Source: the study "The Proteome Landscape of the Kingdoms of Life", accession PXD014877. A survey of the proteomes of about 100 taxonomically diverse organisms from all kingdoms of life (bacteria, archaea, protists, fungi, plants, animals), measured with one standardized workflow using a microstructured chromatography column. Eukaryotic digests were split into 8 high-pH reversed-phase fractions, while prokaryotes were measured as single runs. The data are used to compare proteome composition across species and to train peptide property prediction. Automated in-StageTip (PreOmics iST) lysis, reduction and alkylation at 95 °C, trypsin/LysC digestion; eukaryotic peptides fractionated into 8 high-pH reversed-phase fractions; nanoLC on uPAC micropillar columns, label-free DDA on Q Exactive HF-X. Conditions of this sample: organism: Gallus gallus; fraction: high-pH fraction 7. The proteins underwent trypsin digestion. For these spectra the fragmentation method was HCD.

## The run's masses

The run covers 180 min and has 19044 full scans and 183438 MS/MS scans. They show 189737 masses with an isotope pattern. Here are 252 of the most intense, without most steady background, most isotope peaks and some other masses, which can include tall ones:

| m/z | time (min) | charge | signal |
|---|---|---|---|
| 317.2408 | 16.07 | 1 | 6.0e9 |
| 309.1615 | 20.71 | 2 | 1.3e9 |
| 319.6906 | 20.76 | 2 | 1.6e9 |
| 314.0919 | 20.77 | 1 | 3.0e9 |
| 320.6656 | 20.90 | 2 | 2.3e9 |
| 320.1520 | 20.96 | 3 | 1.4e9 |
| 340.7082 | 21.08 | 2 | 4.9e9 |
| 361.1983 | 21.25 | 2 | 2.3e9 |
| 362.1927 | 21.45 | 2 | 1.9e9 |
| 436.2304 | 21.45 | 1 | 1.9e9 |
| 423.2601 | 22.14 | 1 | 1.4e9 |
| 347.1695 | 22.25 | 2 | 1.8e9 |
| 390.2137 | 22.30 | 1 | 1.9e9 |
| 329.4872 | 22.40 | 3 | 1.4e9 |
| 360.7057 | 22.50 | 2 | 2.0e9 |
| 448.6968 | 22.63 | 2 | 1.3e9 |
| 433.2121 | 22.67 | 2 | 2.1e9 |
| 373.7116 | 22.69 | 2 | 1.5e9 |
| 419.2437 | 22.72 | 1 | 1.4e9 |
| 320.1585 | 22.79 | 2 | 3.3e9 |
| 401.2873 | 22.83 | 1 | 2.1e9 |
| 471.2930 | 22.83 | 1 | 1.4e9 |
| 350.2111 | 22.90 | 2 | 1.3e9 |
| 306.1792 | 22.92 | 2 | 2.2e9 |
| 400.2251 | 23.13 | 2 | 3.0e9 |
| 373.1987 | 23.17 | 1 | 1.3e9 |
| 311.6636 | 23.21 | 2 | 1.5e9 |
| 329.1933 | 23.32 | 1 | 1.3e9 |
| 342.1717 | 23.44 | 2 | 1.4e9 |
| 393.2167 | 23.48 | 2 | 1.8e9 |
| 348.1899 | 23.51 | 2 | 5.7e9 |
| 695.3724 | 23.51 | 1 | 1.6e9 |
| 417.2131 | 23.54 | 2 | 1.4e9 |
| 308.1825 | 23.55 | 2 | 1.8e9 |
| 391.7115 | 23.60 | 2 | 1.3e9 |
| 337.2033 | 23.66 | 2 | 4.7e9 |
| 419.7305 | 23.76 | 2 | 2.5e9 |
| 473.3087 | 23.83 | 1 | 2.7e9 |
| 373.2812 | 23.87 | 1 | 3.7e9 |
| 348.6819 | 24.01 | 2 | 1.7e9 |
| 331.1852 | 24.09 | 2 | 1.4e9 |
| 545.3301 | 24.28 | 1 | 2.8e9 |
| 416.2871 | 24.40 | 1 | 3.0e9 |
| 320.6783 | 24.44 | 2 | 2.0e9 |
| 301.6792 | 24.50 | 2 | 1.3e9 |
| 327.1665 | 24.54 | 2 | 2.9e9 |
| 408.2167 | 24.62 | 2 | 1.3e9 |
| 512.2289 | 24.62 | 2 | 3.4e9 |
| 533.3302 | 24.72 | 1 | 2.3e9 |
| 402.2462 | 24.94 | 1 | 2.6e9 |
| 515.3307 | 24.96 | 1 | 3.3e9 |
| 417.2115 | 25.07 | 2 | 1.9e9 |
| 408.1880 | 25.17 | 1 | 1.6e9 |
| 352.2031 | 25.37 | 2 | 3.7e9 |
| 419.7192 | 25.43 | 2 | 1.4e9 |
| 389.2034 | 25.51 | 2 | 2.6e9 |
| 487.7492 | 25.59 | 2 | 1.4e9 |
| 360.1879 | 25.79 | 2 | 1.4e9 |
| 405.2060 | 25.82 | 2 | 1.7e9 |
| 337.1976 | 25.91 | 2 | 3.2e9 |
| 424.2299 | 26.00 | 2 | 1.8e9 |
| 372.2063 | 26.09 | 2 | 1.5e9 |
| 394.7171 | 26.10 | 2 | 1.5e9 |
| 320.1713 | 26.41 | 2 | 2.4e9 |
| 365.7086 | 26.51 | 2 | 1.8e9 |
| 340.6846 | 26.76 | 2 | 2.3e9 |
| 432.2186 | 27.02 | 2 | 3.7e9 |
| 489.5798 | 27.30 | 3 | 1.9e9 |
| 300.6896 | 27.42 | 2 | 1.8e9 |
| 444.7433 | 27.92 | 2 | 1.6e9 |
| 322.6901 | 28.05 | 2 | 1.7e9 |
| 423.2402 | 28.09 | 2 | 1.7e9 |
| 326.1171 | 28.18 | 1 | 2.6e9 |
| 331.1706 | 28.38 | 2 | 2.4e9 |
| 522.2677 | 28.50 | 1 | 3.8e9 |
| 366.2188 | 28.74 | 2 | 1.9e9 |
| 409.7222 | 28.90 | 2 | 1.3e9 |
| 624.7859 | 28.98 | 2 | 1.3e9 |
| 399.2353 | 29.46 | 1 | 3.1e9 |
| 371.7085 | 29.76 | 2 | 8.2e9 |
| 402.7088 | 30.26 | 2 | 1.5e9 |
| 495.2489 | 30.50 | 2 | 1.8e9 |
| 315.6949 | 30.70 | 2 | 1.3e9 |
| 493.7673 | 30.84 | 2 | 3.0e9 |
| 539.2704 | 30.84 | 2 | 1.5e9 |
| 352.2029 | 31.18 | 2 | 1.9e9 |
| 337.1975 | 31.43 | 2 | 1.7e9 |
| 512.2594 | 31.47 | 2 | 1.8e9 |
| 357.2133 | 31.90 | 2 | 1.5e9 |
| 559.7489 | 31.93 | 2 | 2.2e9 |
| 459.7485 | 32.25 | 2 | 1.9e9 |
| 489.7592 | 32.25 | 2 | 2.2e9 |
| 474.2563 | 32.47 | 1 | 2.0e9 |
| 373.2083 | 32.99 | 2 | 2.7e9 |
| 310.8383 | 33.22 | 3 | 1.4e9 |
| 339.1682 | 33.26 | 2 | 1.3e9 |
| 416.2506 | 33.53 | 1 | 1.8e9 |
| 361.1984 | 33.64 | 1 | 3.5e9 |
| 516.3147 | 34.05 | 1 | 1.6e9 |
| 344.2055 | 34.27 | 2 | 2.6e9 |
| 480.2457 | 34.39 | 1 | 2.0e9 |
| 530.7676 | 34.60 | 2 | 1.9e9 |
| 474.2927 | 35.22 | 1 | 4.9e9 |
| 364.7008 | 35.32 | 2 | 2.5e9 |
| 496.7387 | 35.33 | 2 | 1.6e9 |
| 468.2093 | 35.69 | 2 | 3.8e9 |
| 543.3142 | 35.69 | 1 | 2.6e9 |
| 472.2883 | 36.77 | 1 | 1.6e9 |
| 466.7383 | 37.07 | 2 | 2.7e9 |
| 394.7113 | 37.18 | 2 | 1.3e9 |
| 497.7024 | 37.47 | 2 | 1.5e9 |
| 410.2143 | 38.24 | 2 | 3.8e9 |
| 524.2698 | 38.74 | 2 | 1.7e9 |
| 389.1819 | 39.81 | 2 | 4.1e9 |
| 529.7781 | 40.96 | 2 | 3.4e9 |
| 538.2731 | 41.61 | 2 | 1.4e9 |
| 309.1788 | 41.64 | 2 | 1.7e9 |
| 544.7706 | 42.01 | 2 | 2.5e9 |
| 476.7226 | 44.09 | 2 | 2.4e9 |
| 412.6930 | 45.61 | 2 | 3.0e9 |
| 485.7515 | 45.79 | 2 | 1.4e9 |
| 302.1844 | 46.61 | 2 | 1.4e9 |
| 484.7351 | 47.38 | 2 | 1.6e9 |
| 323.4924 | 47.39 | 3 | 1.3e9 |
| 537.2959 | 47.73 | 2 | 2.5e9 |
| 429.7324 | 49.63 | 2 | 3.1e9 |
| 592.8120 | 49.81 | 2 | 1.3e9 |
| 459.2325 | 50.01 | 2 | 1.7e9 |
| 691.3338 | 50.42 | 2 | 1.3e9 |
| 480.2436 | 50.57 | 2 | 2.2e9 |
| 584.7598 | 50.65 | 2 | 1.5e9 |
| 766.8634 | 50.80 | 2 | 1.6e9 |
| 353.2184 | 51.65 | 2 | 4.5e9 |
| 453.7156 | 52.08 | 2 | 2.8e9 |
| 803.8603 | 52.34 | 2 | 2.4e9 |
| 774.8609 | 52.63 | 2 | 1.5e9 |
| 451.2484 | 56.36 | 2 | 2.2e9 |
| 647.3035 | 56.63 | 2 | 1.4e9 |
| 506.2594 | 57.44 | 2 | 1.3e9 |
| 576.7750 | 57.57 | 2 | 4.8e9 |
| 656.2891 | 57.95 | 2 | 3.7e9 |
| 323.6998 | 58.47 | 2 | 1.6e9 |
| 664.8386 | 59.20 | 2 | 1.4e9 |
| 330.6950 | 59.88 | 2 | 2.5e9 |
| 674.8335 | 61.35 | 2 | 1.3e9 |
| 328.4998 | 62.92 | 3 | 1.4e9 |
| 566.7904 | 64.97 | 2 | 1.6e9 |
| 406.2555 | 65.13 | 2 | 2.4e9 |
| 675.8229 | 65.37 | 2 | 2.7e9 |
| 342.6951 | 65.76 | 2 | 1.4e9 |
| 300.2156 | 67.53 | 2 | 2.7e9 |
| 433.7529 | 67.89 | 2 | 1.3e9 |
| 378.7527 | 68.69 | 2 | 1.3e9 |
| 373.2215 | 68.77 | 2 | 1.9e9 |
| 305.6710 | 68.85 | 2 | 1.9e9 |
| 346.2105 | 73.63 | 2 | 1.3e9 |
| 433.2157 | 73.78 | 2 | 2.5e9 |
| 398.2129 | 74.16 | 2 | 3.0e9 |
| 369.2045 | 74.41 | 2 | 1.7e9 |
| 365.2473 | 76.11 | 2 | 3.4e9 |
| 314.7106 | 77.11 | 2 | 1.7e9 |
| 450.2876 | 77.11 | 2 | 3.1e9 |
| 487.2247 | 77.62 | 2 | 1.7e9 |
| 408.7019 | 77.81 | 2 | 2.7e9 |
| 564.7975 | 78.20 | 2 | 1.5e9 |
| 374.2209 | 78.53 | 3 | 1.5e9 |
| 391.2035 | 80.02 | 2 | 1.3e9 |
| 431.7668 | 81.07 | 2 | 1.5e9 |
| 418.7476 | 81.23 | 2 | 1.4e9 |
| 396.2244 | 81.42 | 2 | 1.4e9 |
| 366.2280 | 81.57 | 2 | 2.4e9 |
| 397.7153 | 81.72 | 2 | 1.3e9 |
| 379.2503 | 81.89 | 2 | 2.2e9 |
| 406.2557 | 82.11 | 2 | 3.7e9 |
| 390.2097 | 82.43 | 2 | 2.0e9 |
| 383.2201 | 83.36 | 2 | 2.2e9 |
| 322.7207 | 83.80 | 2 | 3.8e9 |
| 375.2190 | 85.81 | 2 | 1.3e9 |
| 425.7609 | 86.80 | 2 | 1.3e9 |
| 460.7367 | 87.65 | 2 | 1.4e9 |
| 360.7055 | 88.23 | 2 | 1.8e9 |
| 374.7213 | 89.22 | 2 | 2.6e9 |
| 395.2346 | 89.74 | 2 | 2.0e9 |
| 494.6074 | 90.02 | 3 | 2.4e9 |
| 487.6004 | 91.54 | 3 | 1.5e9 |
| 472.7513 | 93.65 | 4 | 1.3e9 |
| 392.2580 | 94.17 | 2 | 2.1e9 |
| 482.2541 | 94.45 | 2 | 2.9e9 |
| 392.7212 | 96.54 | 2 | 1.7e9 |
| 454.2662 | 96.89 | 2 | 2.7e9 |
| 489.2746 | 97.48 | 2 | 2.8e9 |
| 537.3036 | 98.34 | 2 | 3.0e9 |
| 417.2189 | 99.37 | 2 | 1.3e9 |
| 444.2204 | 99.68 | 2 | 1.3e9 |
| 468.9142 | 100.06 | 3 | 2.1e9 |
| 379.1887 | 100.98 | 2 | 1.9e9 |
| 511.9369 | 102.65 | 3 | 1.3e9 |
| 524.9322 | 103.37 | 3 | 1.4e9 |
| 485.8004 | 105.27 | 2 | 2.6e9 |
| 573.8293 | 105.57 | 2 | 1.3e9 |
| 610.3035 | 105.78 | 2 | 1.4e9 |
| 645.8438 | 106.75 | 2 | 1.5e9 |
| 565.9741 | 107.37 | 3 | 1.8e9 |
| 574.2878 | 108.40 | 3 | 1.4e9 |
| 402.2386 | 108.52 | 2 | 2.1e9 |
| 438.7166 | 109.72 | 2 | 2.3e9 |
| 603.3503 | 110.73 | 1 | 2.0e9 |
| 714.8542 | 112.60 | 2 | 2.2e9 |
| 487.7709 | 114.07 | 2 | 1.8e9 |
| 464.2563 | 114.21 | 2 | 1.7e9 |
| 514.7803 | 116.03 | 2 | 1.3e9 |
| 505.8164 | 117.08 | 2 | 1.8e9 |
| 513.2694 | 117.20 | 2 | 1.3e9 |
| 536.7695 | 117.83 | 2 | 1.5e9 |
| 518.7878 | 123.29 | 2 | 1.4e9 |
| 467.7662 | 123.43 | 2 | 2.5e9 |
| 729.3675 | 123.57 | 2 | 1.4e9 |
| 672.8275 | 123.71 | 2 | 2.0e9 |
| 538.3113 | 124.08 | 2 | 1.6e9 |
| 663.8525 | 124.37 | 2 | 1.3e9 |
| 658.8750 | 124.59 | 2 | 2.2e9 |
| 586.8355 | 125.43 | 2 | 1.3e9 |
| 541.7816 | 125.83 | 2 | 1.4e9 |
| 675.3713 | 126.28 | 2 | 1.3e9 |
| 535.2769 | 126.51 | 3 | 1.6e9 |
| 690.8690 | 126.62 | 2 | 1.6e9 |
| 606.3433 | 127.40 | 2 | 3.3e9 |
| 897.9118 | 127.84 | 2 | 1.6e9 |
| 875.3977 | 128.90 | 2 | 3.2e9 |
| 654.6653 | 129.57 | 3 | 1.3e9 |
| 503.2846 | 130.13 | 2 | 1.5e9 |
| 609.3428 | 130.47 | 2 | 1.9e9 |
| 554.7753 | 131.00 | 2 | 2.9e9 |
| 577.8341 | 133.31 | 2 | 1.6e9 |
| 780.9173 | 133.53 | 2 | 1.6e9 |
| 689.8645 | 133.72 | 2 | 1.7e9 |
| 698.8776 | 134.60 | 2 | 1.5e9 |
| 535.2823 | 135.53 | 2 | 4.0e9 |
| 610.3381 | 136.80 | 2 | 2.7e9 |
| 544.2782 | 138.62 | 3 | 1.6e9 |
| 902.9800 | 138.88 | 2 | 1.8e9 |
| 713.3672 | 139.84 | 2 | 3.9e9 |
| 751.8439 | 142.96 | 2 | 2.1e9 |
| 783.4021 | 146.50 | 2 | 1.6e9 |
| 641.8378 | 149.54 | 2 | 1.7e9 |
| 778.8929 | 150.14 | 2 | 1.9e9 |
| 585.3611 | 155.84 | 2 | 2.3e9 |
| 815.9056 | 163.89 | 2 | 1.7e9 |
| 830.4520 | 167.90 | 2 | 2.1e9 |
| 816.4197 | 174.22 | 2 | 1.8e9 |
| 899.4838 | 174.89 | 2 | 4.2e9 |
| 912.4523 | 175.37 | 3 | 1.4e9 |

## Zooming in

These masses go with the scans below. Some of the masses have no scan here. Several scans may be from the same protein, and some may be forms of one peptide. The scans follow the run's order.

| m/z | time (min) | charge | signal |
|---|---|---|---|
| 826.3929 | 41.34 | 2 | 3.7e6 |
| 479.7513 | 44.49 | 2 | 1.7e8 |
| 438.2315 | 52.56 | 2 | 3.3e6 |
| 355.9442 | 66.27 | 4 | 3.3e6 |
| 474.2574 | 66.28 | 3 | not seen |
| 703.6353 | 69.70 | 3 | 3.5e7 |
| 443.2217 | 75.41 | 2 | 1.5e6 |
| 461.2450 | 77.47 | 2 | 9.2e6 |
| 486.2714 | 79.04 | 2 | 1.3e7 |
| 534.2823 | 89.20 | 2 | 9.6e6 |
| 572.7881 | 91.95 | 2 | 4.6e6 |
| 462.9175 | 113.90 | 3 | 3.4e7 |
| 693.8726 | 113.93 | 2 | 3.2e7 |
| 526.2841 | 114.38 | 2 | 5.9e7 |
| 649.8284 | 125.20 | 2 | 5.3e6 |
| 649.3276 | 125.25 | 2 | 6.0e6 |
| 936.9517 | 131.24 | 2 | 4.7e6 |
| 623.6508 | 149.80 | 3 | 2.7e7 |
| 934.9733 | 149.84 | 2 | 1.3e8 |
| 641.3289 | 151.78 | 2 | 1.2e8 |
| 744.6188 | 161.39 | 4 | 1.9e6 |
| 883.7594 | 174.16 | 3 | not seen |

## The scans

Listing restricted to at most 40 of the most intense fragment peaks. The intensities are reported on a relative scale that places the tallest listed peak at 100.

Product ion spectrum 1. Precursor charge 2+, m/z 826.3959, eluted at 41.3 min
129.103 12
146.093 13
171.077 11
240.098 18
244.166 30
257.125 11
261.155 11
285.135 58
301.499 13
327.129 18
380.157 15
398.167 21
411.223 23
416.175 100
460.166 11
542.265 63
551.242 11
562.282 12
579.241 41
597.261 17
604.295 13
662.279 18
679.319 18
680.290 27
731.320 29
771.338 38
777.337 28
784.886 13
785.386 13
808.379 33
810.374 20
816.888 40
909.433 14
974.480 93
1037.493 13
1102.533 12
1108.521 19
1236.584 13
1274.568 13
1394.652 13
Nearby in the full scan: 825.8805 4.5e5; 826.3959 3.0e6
Call: QQSAQAQVTM(ox)TAENK picked at isotope +1
Probability correct: 0.99
Source protein: RNA cytidine acetyltransferase (NAT10, A0A8V1A820)
Fragment assignments:
ion	m/z
y2	261.155
y5	562.282
y7	810.374
y8	909.433
y9	1037.493
y10	1108.521
y11	1236.584
y13	1394.652
b2	257.125
y1-H2O	129.103
b2-NH3	240.098
b3-NH3	327.129
b4-NH3	398.167
b6-NH3	597.261
precursor-H2O++	816.888
TAEN internal	416.175

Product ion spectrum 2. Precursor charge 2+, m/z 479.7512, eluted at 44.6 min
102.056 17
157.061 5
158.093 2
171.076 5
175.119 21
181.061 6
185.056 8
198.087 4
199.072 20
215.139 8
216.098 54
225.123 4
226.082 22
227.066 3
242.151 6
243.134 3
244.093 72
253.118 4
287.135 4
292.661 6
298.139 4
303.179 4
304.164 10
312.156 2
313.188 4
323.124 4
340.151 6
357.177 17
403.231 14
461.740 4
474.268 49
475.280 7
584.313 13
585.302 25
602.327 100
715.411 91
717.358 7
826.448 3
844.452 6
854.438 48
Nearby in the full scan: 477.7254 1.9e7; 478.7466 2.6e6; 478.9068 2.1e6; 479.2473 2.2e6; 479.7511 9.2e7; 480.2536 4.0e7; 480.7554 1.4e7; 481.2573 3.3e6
Call: NEIQAVER
Probability correct: 0.99
Source protein: Cytoplasmic aconitate hydratase (ACO1, Q90875)
Fragment assignments:
ion	m/z
y1	175.119
y2	304.164
y3	403.231
y4	474.268
y5	602.327
y6	715.411
y7	844.452
b2	244.093
b3	357.177
y1-NH3	158.093
y2-NH3	287.135
y5-H2O	584.313
y5-NH3	585.302
y5-H2O++	292.661
y7-H2O	826.448
b2-H2O	226.082
b2-NH3	227.066
b3-NH3	340.151
a2	216.098
EI-CO internal	215.139
EI-H2O internal	225.123
IQ internal	242.151
EI internal	243.134
IQA internal	313.188
imm. E	102.056

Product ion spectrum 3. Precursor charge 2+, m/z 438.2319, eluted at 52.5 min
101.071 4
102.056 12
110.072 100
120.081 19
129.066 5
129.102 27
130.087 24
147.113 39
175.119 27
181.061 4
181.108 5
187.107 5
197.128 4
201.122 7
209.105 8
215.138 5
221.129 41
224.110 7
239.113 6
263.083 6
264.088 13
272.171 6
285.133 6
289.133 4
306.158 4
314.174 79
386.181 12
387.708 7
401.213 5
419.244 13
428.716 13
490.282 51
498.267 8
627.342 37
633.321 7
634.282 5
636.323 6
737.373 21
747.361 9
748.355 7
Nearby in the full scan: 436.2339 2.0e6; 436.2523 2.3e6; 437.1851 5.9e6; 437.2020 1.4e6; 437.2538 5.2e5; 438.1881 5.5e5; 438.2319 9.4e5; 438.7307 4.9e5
Call: TFHAIMR
Probability correct: 0.99
Source protein: Cytoplasmic aconitate hydratase (ACO1, Q90875)
Fragment assignments:
ion	m/z
y1	175.119
y2	306.158
y3	419.244
y4	490.282
y5	627.342
y5++	314.174
y6++	387.708
b3	386.181
y2-NH3	289.133
a2	221.129
HA-CO internal	181.108
HA internal	209.105
FH internal	285.133
imm. H	110.072
imm. F	120.081

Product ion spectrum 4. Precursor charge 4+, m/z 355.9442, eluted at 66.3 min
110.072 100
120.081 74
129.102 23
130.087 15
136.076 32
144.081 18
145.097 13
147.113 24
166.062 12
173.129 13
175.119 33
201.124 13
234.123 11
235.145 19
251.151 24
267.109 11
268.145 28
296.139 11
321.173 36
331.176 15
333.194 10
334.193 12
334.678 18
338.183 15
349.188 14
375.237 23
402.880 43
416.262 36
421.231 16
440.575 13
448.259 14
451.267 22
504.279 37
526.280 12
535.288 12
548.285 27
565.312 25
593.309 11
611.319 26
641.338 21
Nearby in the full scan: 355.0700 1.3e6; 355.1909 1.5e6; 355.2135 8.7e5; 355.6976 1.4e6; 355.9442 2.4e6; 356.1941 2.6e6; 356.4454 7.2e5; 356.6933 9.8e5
Call: TLHEVSLHESIR
Probability correct: 0.95
Source protein: RNA cytidine acetyltransferase (NAT10, A0A8V1A820)
Fragment assignments:
ion	m/z
y1	175.119
y3	375.237
y4	504.279
y5	641.338
y5++	321.173
y7++	421.231
y9++	535.288
y9++++	268.145
y10+++	402.880
y11+++	440.575
y9-H2O++	526.280
SLH internal	338.183
imm. H	110.072

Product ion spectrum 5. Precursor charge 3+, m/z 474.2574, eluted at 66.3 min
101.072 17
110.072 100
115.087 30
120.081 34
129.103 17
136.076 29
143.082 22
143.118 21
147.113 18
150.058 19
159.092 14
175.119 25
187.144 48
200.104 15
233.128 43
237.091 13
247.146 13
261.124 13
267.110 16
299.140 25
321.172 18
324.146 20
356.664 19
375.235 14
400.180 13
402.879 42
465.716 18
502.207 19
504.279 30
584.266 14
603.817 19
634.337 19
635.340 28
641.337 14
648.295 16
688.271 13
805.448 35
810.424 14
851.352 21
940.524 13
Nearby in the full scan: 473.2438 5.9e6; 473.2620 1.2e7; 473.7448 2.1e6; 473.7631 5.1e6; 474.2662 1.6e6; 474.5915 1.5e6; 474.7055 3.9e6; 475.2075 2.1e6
The same neutral mass as scan 4, at another charge and at about the same time. The peaks in common include that scan's y1, y3, y4, y5, y5++ and y10+++.
Call: TLHEVSLHESIR
Probability correct: 0.99
Source protein: RNA cytidine acetyltransferase (NAT10, A0A8V1A820)
Fragment assignments:
ion	m/z
y1	175.119
y3	375.235
y4	504.279
y5	641.337
y5++	321.172
y8	940.524
y10++	603.817
y10+++	402.879
a2	187.144
imm. H	110.072

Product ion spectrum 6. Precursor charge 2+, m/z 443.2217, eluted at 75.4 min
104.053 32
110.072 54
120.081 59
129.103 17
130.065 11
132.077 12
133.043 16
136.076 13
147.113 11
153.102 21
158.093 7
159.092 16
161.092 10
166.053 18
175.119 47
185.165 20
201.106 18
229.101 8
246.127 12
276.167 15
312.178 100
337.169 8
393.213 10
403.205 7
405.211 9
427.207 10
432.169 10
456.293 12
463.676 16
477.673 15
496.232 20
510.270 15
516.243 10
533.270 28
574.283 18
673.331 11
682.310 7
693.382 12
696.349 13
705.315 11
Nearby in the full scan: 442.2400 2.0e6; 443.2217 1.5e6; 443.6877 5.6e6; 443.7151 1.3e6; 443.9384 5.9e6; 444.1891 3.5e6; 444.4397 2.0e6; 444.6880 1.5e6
Call: no peptide assigned

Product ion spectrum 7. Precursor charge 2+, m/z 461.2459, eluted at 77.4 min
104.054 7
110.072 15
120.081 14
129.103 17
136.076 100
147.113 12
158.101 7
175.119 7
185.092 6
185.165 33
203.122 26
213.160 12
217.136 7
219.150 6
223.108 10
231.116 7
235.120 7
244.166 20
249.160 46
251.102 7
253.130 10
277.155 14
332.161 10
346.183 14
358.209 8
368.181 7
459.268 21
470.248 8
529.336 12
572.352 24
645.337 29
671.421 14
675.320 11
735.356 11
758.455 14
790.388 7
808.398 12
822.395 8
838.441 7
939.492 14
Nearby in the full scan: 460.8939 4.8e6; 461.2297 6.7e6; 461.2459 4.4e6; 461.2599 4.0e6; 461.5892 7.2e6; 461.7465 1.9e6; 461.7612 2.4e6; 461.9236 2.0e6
Call: LYTWNPK
Probability correct: 0.98
Source protein: Cytoplasmic aconitate hydratase (ACO1, Q90875)
Fragment assignments:
ion	m/z
y1	147.113
y2	244.166
y3	358.209
y5	645.337
y6	808.398
b2	277.155
y1-H2O	129.103
y6-H2O	790.388
a2	249.160
imm. Y	136.076

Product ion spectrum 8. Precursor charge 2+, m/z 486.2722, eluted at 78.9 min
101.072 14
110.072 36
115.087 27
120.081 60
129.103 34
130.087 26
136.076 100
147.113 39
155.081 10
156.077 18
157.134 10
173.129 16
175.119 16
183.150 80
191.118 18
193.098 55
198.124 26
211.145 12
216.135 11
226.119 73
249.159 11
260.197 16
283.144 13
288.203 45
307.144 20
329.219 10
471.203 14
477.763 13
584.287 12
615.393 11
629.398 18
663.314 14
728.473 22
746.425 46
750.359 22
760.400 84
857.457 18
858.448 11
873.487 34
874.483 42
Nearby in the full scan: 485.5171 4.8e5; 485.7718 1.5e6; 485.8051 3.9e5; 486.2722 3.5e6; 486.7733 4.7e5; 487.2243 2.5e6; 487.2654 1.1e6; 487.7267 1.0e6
Call: PQMNIQIK
Probability correct: 0.99
Source protein: Cytoplasmic aconitate hydratase (ACO1, Q90875)
Fragment assignments:
ion	m/z
y1	147.113
y2	260.197
y6	746.425
y7	874.483
b2	226.119
b4	471.203
b5	584.287
y1-H2O	129.103
y1-NH3	130.087
y7-NH3	857.457
a2	198.124
precursor-NH3++	477.763
imm. Q	101.072

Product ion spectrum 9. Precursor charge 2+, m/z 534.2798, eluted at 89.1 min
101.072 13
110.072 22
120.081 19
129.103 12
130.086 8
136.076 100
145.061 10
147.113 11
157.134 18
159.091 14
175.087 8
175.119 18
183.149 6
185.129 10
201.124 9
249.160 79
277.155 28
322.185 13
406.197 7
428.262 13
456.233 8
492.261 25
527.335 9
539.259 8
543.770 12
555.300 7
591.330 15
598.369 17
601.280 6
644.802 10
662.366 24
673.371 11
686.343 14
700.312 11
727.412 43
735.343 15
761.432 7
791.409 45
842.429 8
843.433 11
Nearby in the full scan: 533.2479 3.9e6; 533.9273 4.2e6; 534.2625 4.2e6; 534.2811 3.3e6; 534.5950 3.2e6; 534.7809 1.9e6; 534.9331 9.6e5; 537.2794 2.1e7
Call: YLEAVGM(ox)LR
Probability correct: 0.99
Source protein: Cytoplasmic aconitate hydratase (ACO1, Q90875)
Fragment assignments:
ion	m/z
y1	175.119
y4	492.261
y5	591.330
y6	662.366
y7	791.409
b2	277.155
b3	406.197
y4-CH4SO	428.262
y6-CH4SO	598.369
y7-CH4SO	727.412
a2	249.160
imm. Y	136.076

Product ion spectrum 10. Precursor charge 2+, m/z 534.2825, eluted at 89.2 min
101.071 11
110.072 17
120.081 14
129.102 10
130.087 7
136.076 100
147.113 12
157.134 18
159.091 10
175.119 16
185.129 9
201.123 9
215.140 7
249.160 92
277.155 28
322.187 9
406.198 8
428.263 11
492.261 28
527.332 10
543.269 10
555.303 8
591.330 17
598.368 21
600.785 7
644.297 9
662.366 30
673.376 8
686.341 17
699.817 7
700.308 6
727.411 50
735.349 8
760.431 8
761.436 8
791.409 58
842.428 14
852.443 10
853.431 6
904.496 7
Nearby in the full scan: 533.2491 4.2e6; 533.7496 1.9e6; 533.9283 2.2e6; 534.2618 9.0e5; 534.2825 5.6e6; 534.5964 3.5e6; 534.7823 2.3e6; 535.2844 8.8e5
The same precursor as scan 9 and at about the same time. Shared peaks include that scan's b2, b3, y1, y4, y5, y6 and y7.
Call: YLEAVGM(ox)LR
Probability correct: 0.99
Source protein: Cytoplasmic aconitate hydratase (ACO1, Q90875)
Fragment assignments:
ion	m/z
y1	175.119
y4	492.261
y5	591.330
y6	662.366
y7	791.409
y8	904.496
b2	277.155
b3	406.198
y4-CH4SO	428.263
y5-CH4SO	527.332
y6-CH4SO	598.368
y7-CH4SO	727.411
a2	249.160
imm. Y	136.076

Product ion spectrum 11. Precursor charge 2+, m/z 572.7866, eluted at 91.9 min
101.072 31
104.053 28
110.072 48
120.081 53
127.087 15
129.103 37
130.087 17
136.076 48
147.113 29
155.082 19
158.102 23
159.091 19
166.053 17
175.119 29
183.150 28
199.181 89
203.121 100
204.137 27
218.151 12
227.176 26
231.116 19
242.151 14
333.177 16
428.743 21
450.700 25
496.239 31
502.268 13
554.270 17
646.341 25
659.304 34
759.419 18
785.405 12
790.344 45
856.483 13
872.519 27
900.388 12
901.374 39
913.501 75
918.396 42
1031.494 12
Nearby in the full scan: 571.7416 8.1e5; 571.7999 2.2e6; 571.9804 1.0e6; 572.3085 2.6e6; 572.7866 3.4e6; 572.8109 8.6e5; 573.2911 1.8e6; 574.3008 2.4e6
Call: LLQMYYEGK
Probability correct: 0.99
Source protein: RNA cytidine acetyltransferase (NAT10, A0A8V1A820)
Fragment assignments:
ion	m/z
y1	147.113
y2	204.137
y3	333.177
y4	496.239
y5	659.304
y6	790.344
y7	918.396
y8	1031.494
b2	227.176
y1-H2O	129.103
y1-NH3	130.087
y7-H2O	900.388
y7-NH3	901.374
y7-H2O++	450.700
a2	199.181
LQ internal	242.151
imm. Q	101.072
imm. M	104.053
imm. Y	136.076

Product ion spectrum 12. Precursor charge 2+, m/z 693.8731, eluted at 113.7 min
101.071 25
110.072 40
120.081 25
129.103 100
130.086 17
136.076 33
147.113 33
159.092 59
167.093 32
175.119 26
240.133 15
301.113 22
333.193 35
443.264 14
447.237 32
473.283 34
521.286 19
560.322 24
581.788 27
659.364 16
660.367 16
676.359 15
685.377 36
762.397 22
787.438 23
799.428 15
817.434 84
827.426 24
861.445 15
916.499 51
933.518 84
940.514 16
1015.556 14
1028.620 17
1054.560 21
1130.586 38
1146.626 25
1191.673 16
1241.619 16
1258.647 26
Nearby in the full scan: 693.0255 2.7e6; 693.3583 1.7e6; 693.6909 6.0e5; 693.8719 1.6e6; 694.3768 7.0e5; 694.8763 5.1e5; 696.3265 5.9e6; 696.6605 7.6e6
Call: KQDVENILNWK
Probability correct: 0.99
Source protein: Cytoplasmic aconitate hydratase (ACO1, Q90875)
Fragment assignments:
ion	m/z
y1	147.113
y2	333.193
y3	447.237
y4	560.322
y7	916.499
y8	1015.556
y9	1130.586
y10	1258.647
b7	827.426
b8	940.514
b9	1054.560
y1-H2O	129.103
y1-NH3	130.086
y10-NH3	1241.619
b2-NH3	240.133
imm. Q	101.071
imm. W	159.092
Likely co-fragmented peptide: VIHGNPSGVDNAVGTWGGALR, 3+, precursor 693.02. Ions: y1 175.119, y5 473.283, b5 521.286, y6 659.364, y8 817.434

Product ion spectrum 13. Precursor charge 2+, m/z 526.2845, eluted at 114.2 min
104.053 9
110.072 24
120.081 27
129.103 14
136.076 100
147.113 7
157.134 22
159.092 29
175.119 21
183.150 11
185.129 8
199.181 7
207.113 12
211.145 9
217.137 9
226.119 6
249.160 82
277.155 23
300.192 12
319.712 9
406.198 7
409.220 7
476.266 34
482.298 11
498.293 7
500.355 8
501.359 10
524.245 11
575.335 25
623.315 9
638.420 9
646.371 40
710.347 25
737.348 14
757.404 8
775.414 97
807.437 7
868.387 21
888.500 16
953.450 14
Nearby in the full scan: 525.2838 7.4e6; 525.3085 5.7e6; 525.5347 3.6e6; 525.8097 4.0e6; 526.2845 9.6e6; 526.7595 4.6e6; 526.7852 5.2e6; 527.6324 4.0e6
Relative to scan 9, this peptide measures about 15.99 Da lighter. Shared peaks include that scan's b2, b3 and y1. Moved by the same mass: that scan's y4 to 476.266, y5 to 575.335, y6 to 646.371, y7 to 775.414.
Call: YLEAVGMLR
Probability correct: 0.99
Source protein: Cytoplasmic aconitate hydratase (ACO1, Q90875)
Fragment assignments:
ion	m/z
y1	175.119
y4	476.266
y5	575.335
y6	646.371
y7	775.414
y8	888.500
b2	277.155
b3	406.198
y7-H2O	757.404
a2	249.160
imm. M	104.053
imm. Y	136.076
Likely co-fragmented peptide: VGWSVDFSR, 2+, precursor 526.76. Ions: y3 409.220, y4 524.245, y5 623.315, y6 710.347, y8 953.450

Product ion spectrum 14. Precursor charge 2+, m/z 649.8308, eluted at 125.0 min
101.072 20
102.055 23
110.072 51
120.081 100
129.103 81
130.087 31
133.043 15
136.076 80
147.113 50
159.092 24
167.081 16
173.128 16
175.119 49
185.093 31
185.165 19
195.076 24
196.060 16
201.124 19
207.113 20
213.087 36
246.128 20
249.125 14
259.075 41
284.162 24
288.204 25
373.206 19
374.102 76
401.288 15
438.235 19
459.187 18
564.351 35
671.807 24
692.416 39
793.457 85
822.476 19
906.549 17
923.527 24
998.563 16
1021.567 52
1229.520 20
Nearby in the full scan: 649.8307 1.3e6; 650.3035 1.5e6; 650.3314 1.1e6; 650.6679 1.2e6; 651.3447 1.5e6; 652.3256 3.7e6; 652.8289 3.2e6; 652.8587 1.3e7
Call: EM(ox)DLTQYIIR picked at isotope +1
Probability correct: 0.99
Source protein: RNA cytidine acetyltransferase (NAT10, A0A8V1A820)
Fragment assignments:
ion	m/z
y1	175.119
y2	288.204
y3	401.288
y4	564.351
y5	692.416
y6	793.457
y7	906.549
y8	1021.567
b2-CH4SO	213.087
b2-H2O	259.075
b3-H2O	374.102
a1	102.055
imm. Q	101.072
imm. Y	136.076

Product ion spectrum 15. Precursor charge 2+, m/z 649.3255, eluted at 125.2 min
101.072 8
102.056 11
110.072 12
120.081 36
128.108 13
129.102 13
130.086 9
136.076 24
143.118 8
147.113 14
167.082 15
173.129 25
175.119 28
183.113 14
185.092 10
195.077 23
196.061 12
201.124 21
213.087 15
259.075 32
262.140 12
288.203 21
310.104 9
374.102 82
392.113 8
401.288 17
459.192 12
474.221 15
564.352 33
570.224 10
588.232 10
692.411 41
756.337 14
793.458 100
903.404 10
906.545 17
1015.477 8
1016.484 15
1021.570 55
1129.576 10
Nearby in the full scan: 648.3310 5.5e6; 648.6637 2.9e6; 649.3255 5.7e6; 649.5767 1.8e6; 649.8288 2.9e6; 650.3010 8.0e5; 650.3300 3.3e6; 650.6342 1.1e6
Call: EM(ox)DLTQYIIR
Probability correct: 0.99
Source protein: RNA cytidine acetyltransferase (NAT10, A0A8V1A820)
Fragment assignments:
ion	m/z
y1	175.119
y2	288.203
y3	401.288
y4	564.352
y5	692.411
y6	793.458
y7	906.545
y8	1021.570
b3	392.113
b2-CH4SO	213.087
b2-H2O	259.075
b3-H2O	374.102
b5-H2O	588.232
a1	102.056
imm. Q	101.072
imm. Y	136.076

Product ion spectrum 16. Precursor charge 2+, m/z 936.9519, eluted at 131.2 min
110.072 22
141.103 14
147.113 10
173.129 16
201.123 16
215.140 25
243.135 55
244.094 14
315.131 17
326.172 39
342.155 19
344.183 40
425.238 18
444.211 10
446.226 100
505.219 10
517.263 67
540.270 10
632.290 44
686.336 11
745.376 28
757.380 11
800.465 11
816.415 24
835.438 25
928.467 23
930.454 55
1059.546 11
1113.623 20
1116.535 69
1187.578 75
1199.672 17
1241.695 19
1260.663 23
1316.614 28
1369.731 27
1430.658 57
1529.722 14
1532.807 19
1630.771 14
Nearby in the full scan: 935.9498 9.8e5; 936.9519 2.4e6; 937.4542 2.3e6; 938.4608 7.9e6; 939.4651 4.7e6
Call: IETVNEAWNALDAPSDK
Probability correct: 0.99
Source protein: Cytoplasmic aconitate hydratase (ACO1, Q90875)
Fragment assignments:
ion	m/z
y1	147.113
y4	446.226
y5	517.263
y6	632.290
y7	745.376
y8	816.415
y9	930.454
y10	1116.535
y11	1187.578
y12	1316.614
y13	1430.658
y14	1529.722
y15	1630.771
b2	243.135
b3	344.183
b6	686.336
b7	757.380
b3-H2O	326.172
b4-H2O	425.238
b5-NH3	540.270
a2	215.140
TV-CO internal	173.129
TV internal	201.123
NE internal	244.094
NEA internal	315.131
ETVN internal	444.211
Likely co-fragmented peptide: FGHYQQAELALQEAIR, 2+, precursor 937.48. Ions: b3 342.155, b4 505.219, y7 800.465, y10 1113.623, y11 1241.695, y13 1532.807

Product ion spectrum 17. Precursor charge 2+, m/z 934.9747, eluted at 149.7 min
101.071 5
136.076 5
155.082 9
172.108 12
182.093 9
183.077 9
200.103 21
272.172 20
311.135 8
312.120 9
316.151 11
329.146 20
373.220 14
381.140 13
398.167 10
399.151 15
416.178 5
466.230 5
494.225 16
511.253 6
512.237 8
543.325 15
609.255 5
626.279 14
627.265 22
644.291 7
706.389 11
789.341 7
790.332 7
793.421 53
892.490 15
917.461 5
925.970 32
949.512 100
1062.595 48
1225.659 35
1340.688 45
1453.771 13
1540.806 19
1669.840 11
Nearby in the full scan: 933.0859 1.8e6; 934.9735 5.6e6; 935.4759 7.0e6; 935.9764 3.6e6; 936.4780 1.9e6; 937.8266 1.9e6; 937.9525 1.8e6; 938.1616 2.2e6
Call: QAESLDYLGVSYGLTPR
Probability correct: 0.99
Source protein: RNA cytidine acetyltransferase (NAT10, A0A8V1A820)
Fragment assignments:
ion	m/z
y2	272.172
y3	373.220
y5	543.325
y6	706.389
y7	793.421
y8	892.490
y9	949.512
y10	1062.595
y11	1225.659
y12	1340.688
y13	1453.771
y14	1540.806
y15	1669.840
b2	200.103
b3	329.146
b4	416.178
b6	644.291
b2-H2O	182.093
b2-NH3	183.077
b3-H2O	311.135
b3-NH3	312.120
b4-H2O	398.167
b4-NH3	399.151
b5-H2O	511.253
b5-NH3	512.237
b6-H2O	626.279
b6-NH3	627.265
b7-H2O	789.341
b7-NH3	790.332
a1	101.071
a2	172.108
precursor-H2O++	925.970
SLD internal	316.151
imm. Y	136.076

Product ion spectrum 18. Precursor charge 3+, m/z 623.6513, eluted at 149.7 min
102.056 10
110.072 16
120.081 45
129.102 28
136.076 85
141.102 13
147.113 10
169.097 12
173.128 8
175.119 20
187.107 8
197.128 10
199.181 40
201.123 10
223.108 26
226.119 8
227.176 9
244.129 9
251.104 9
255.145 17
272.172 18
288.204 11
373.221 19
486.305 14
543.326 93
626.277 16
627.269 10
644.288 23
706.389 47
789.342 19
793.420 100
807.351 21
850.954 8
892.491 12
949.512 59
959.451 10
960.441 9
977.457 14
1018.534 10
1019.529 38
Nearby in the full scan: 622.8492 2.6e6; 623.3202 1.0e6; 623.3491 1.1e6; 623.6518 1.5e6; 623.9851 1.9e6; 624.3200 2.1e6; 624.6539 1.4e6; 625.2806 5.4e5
The same neutral mass as scan 17, in a different charge state and at about the same time. Shared peaks include scan 17's b6, y2, y3, y5, y6, y7, y8 and y9.
Call: QAESLDYLGVSYGLTPR
Probability correct: 0.99
Source protein: RNA cytidine acetyltransferase (NAT10, A0A8V1A820)
Fragment assignments:
ion	m/z
y1	175.119
y2	272.172
y3	373.221
y4	486.305
y5	543.326
y6	706.389
y7	793.420
y8	892.491
y9	949.512
b6	644.288
b7	807.351
b9	977.457
y2-NH3	255.145
b6-H2O	626.277
b6-NH3	627.269
b7-H2O	789.342
b9-H2O	959.451
b9-NH3	960.441
VS-H2O internal	169.097
SL-CO internal	173.128
VS internal	187.107
SL internal	201.123
SY-CO internal	223.108
GVS-H2O internal	226.119
GVS internal	244.129
SY internal	251.104
imm. E	102.056
imm. Y	136.076

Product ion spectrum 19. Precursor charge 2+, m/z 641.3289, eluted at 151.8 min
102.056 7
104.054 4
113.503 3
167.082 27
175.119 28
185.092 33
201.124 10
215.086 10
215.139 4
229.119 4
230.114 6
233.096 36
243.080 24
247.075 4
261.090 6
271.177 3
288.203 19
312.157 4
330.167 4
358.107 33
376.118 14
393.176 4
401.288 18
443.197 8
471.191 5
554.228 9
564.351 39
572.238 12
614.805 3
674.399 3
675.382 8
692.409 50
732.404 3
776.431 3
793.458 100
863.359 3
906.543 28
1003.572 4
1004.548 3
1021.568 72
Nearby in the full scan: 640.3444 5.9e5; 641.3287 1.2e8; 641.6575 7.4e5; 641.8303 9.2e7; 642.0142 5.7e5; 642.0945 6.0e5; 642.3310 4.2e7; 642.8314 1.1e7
Compared with scan 15, the neutral mass is about 15.99 Da lighter. Recurring here: that scan's y1, y2, y3, y4, y5, y6, y7 and y8. Moved by the same mass: that scan's b3 to 376.118.
Call: EMDLTQYIIR
Probability correct: 0.99
Source protein: RNA cytidine acetyltransferase (NAT10, A0A8V1A820)
Fragment assignments:
ion	m/z
y1	175.119
y2	288.203
y3	401.288
y4	564.351
y5	692.409
y6	793.458
y7	906.543
y8	1021.568
b2	261.090
b3	376.118
y2-NH3	271.177
y5-NH3	675.382
y6-NH3	776.431
y8-NH3	1004.548
b2-H2O	243.080
b3-H2O	358.107
b4-H2O	471.191
b5-H2O	572.238
b7-H2O	863.359
a1	102.056
a2	233.096
DL-CO internal	201.124
LT internal	215.139
DL internal	229.119
TQ internal	230.114
MD internal	247.075
DLT-H2O internal	312.157
DLT internal	330.167
TQY internal	393.176
imm. M	104.054

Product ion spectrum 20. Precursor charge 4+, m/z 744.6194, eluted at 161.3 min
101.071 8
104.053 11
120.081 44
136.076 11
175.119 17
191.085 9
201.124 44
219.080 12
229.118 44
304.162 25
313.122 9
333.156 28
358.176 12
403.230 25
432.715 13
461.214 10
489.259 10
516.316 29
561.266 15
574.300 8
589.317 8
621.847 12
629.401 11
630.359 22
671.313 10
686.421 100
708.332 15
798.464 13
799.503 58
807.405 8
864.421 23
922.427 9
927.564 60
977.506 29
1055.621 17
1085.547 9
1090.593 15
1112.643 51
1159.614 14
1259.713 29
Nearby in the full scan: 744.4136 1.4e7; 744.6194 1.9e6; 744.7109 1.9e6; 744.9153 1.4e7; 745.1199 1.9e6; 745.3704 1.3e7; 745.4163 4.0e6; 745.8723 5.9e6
Call: FIDK(cam)QGPQTIHFPSGETLDVFDAAER
Probability correct: 0.15
Alternative assignments: (cam)-FIDKQGPQTIHFPSGETLDVFDAAER (prob. 0.10); FIDKQGPQTIH(cam)FPSGETLDVFDAAER (prob. 0.05)
The doubt is over which residue is modified.
Source protein: Cytoplasmic aconitate hydratase (ACO1, Q90875), if the peptide is right
Fragment assignments, assuming the first:
ion	m/z
y1	175.119
y2	304.162
y5	561.266
y6	708.332
y7	807.405
y8	922.427
b3-H2O	358.176
imm. Q	101.071
imm. F	120.081

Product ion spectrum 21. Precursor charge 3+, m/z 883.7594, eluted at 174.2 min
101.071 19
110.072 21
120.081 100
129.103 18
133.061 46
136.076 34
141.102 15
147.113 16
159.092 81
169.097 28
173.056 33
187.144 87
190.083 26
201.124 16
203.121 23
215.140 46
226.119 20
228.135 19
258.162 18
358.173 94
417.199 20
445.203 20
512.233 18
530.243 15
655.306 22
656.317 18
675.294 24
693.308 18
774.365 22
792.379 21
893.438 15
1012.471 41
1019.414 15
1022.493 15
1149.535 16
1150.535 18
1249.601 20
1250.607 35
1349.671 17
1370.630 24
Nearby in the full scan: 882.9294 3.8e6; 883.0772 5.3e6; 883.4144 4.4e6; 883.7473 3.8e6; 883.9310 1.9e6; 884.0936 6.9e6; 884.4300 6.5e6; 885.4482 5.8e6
Call: TIEDAYVLLNFGDSVTTDHISPAGN
Probability correct: 0.90
Source protein: Cytoplasmic aconitate hydratase (ACO1, Q90875)
Fragment assignments:
ion	m/z
y1	133.061
y2	190.083
y4	358.173
y5	445.203
y10	1012.471
y14	1370.630
b2	215.140
b5	530.243
b6	693.308
b7	792.379
y2-NH3	173.056
b5-H2O	512.233
b6-H2O	675.294
b7-H2O	774.365
b24-NH3++	1250.607
a2	187.144
PA-CO internal	141.102
PA internal	169.097
VT internal	201.124
PAG internal	226.119
LN internal	228.135
VTTD internal	417.199
imm. H	110.072
imm. F	120.081
imm. Y	136.076

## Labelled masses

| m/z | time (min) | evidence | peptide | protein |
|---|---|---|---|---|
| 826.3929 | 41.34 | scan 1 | QQSAQAQVTM(ox)TAENK picked at isotope +1 | NAT10 |
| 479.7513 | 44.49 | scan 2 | NEIQAVER | ACO1 |
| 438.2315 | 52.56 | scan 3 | TFHAIMR | ACO1 |
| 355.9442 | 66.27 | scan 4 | TLHEVSLHESIR | NAT10 |
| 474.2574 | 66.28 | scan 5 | TLHEVSLHESIR | NAT10 |
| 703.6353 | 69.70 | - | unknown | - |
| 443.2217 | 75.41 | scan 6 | unknown | - |
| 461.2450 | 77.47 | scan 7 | LYTWNPK | ACO1 |
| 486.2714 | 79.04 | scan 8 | PQMNIQIK | ACO1 |
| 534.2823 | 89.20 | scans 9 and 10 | YLEAVGM(ox)LR | ACO1 |
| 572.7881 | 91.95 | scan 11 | LLQMYYEGK | NAT10 |
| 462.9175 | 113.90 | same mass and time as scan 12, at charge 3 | KQDVENILNWK | ACO1 |
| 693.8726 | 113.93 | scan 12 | KQDVENILNWK | ACO1 |
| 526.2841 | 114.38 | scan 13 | YLEAVGMLR | ACO1 |
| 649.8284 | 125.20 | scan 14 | EM(ox)DLTQYIIR picked at isotope +1 | NAT10 |
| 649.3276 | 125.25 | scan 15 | EM(ox)DLTQYIIR | NAT10 |
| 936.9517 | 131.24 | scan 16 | IETVNEAWNALDAPSDK | ACO1 |
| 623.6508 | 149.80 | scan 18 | QAESLDYLGVSYGLTPR | NAT10 |
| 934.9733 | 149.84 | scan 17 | QAESLDYLGVSYGLTPR | NAT10 |
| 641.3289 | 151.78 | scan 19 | EMDLTQYIIR | NAT10 |
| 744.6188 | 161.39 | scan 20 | FIDK(cam)QGPQTIHFPSGETLDVFDAAER (only a guess) | ACO1, if the peptide is right |
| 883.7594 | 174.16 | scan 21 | TIEDAYVLLNFGDSVTTDHISPAGN | ACO1 |

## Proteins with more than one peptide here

- Scans 1, 4, 5, 11, 14, 15, 17, 18 and 19: 5 peptides of RNA cytidine acetyltransferase (NAT10, A0A8V1A820). These scans cover residues 433-447, 459-470, 647-655, 702-718 and 956-965 of its 1019 residues.
- Scans 2, 3, 7, 8, 9, 10, 12, 13, 16 and 21: 8 peptides of Cytoplasmic aconitate hydratase (ACO1, Q90875). These scans cover residues 57-67, 336-344, 594-601, 616-639, 661-685, 845-852 and 858-864 of its 889 residues. Scan 20 may belong here too.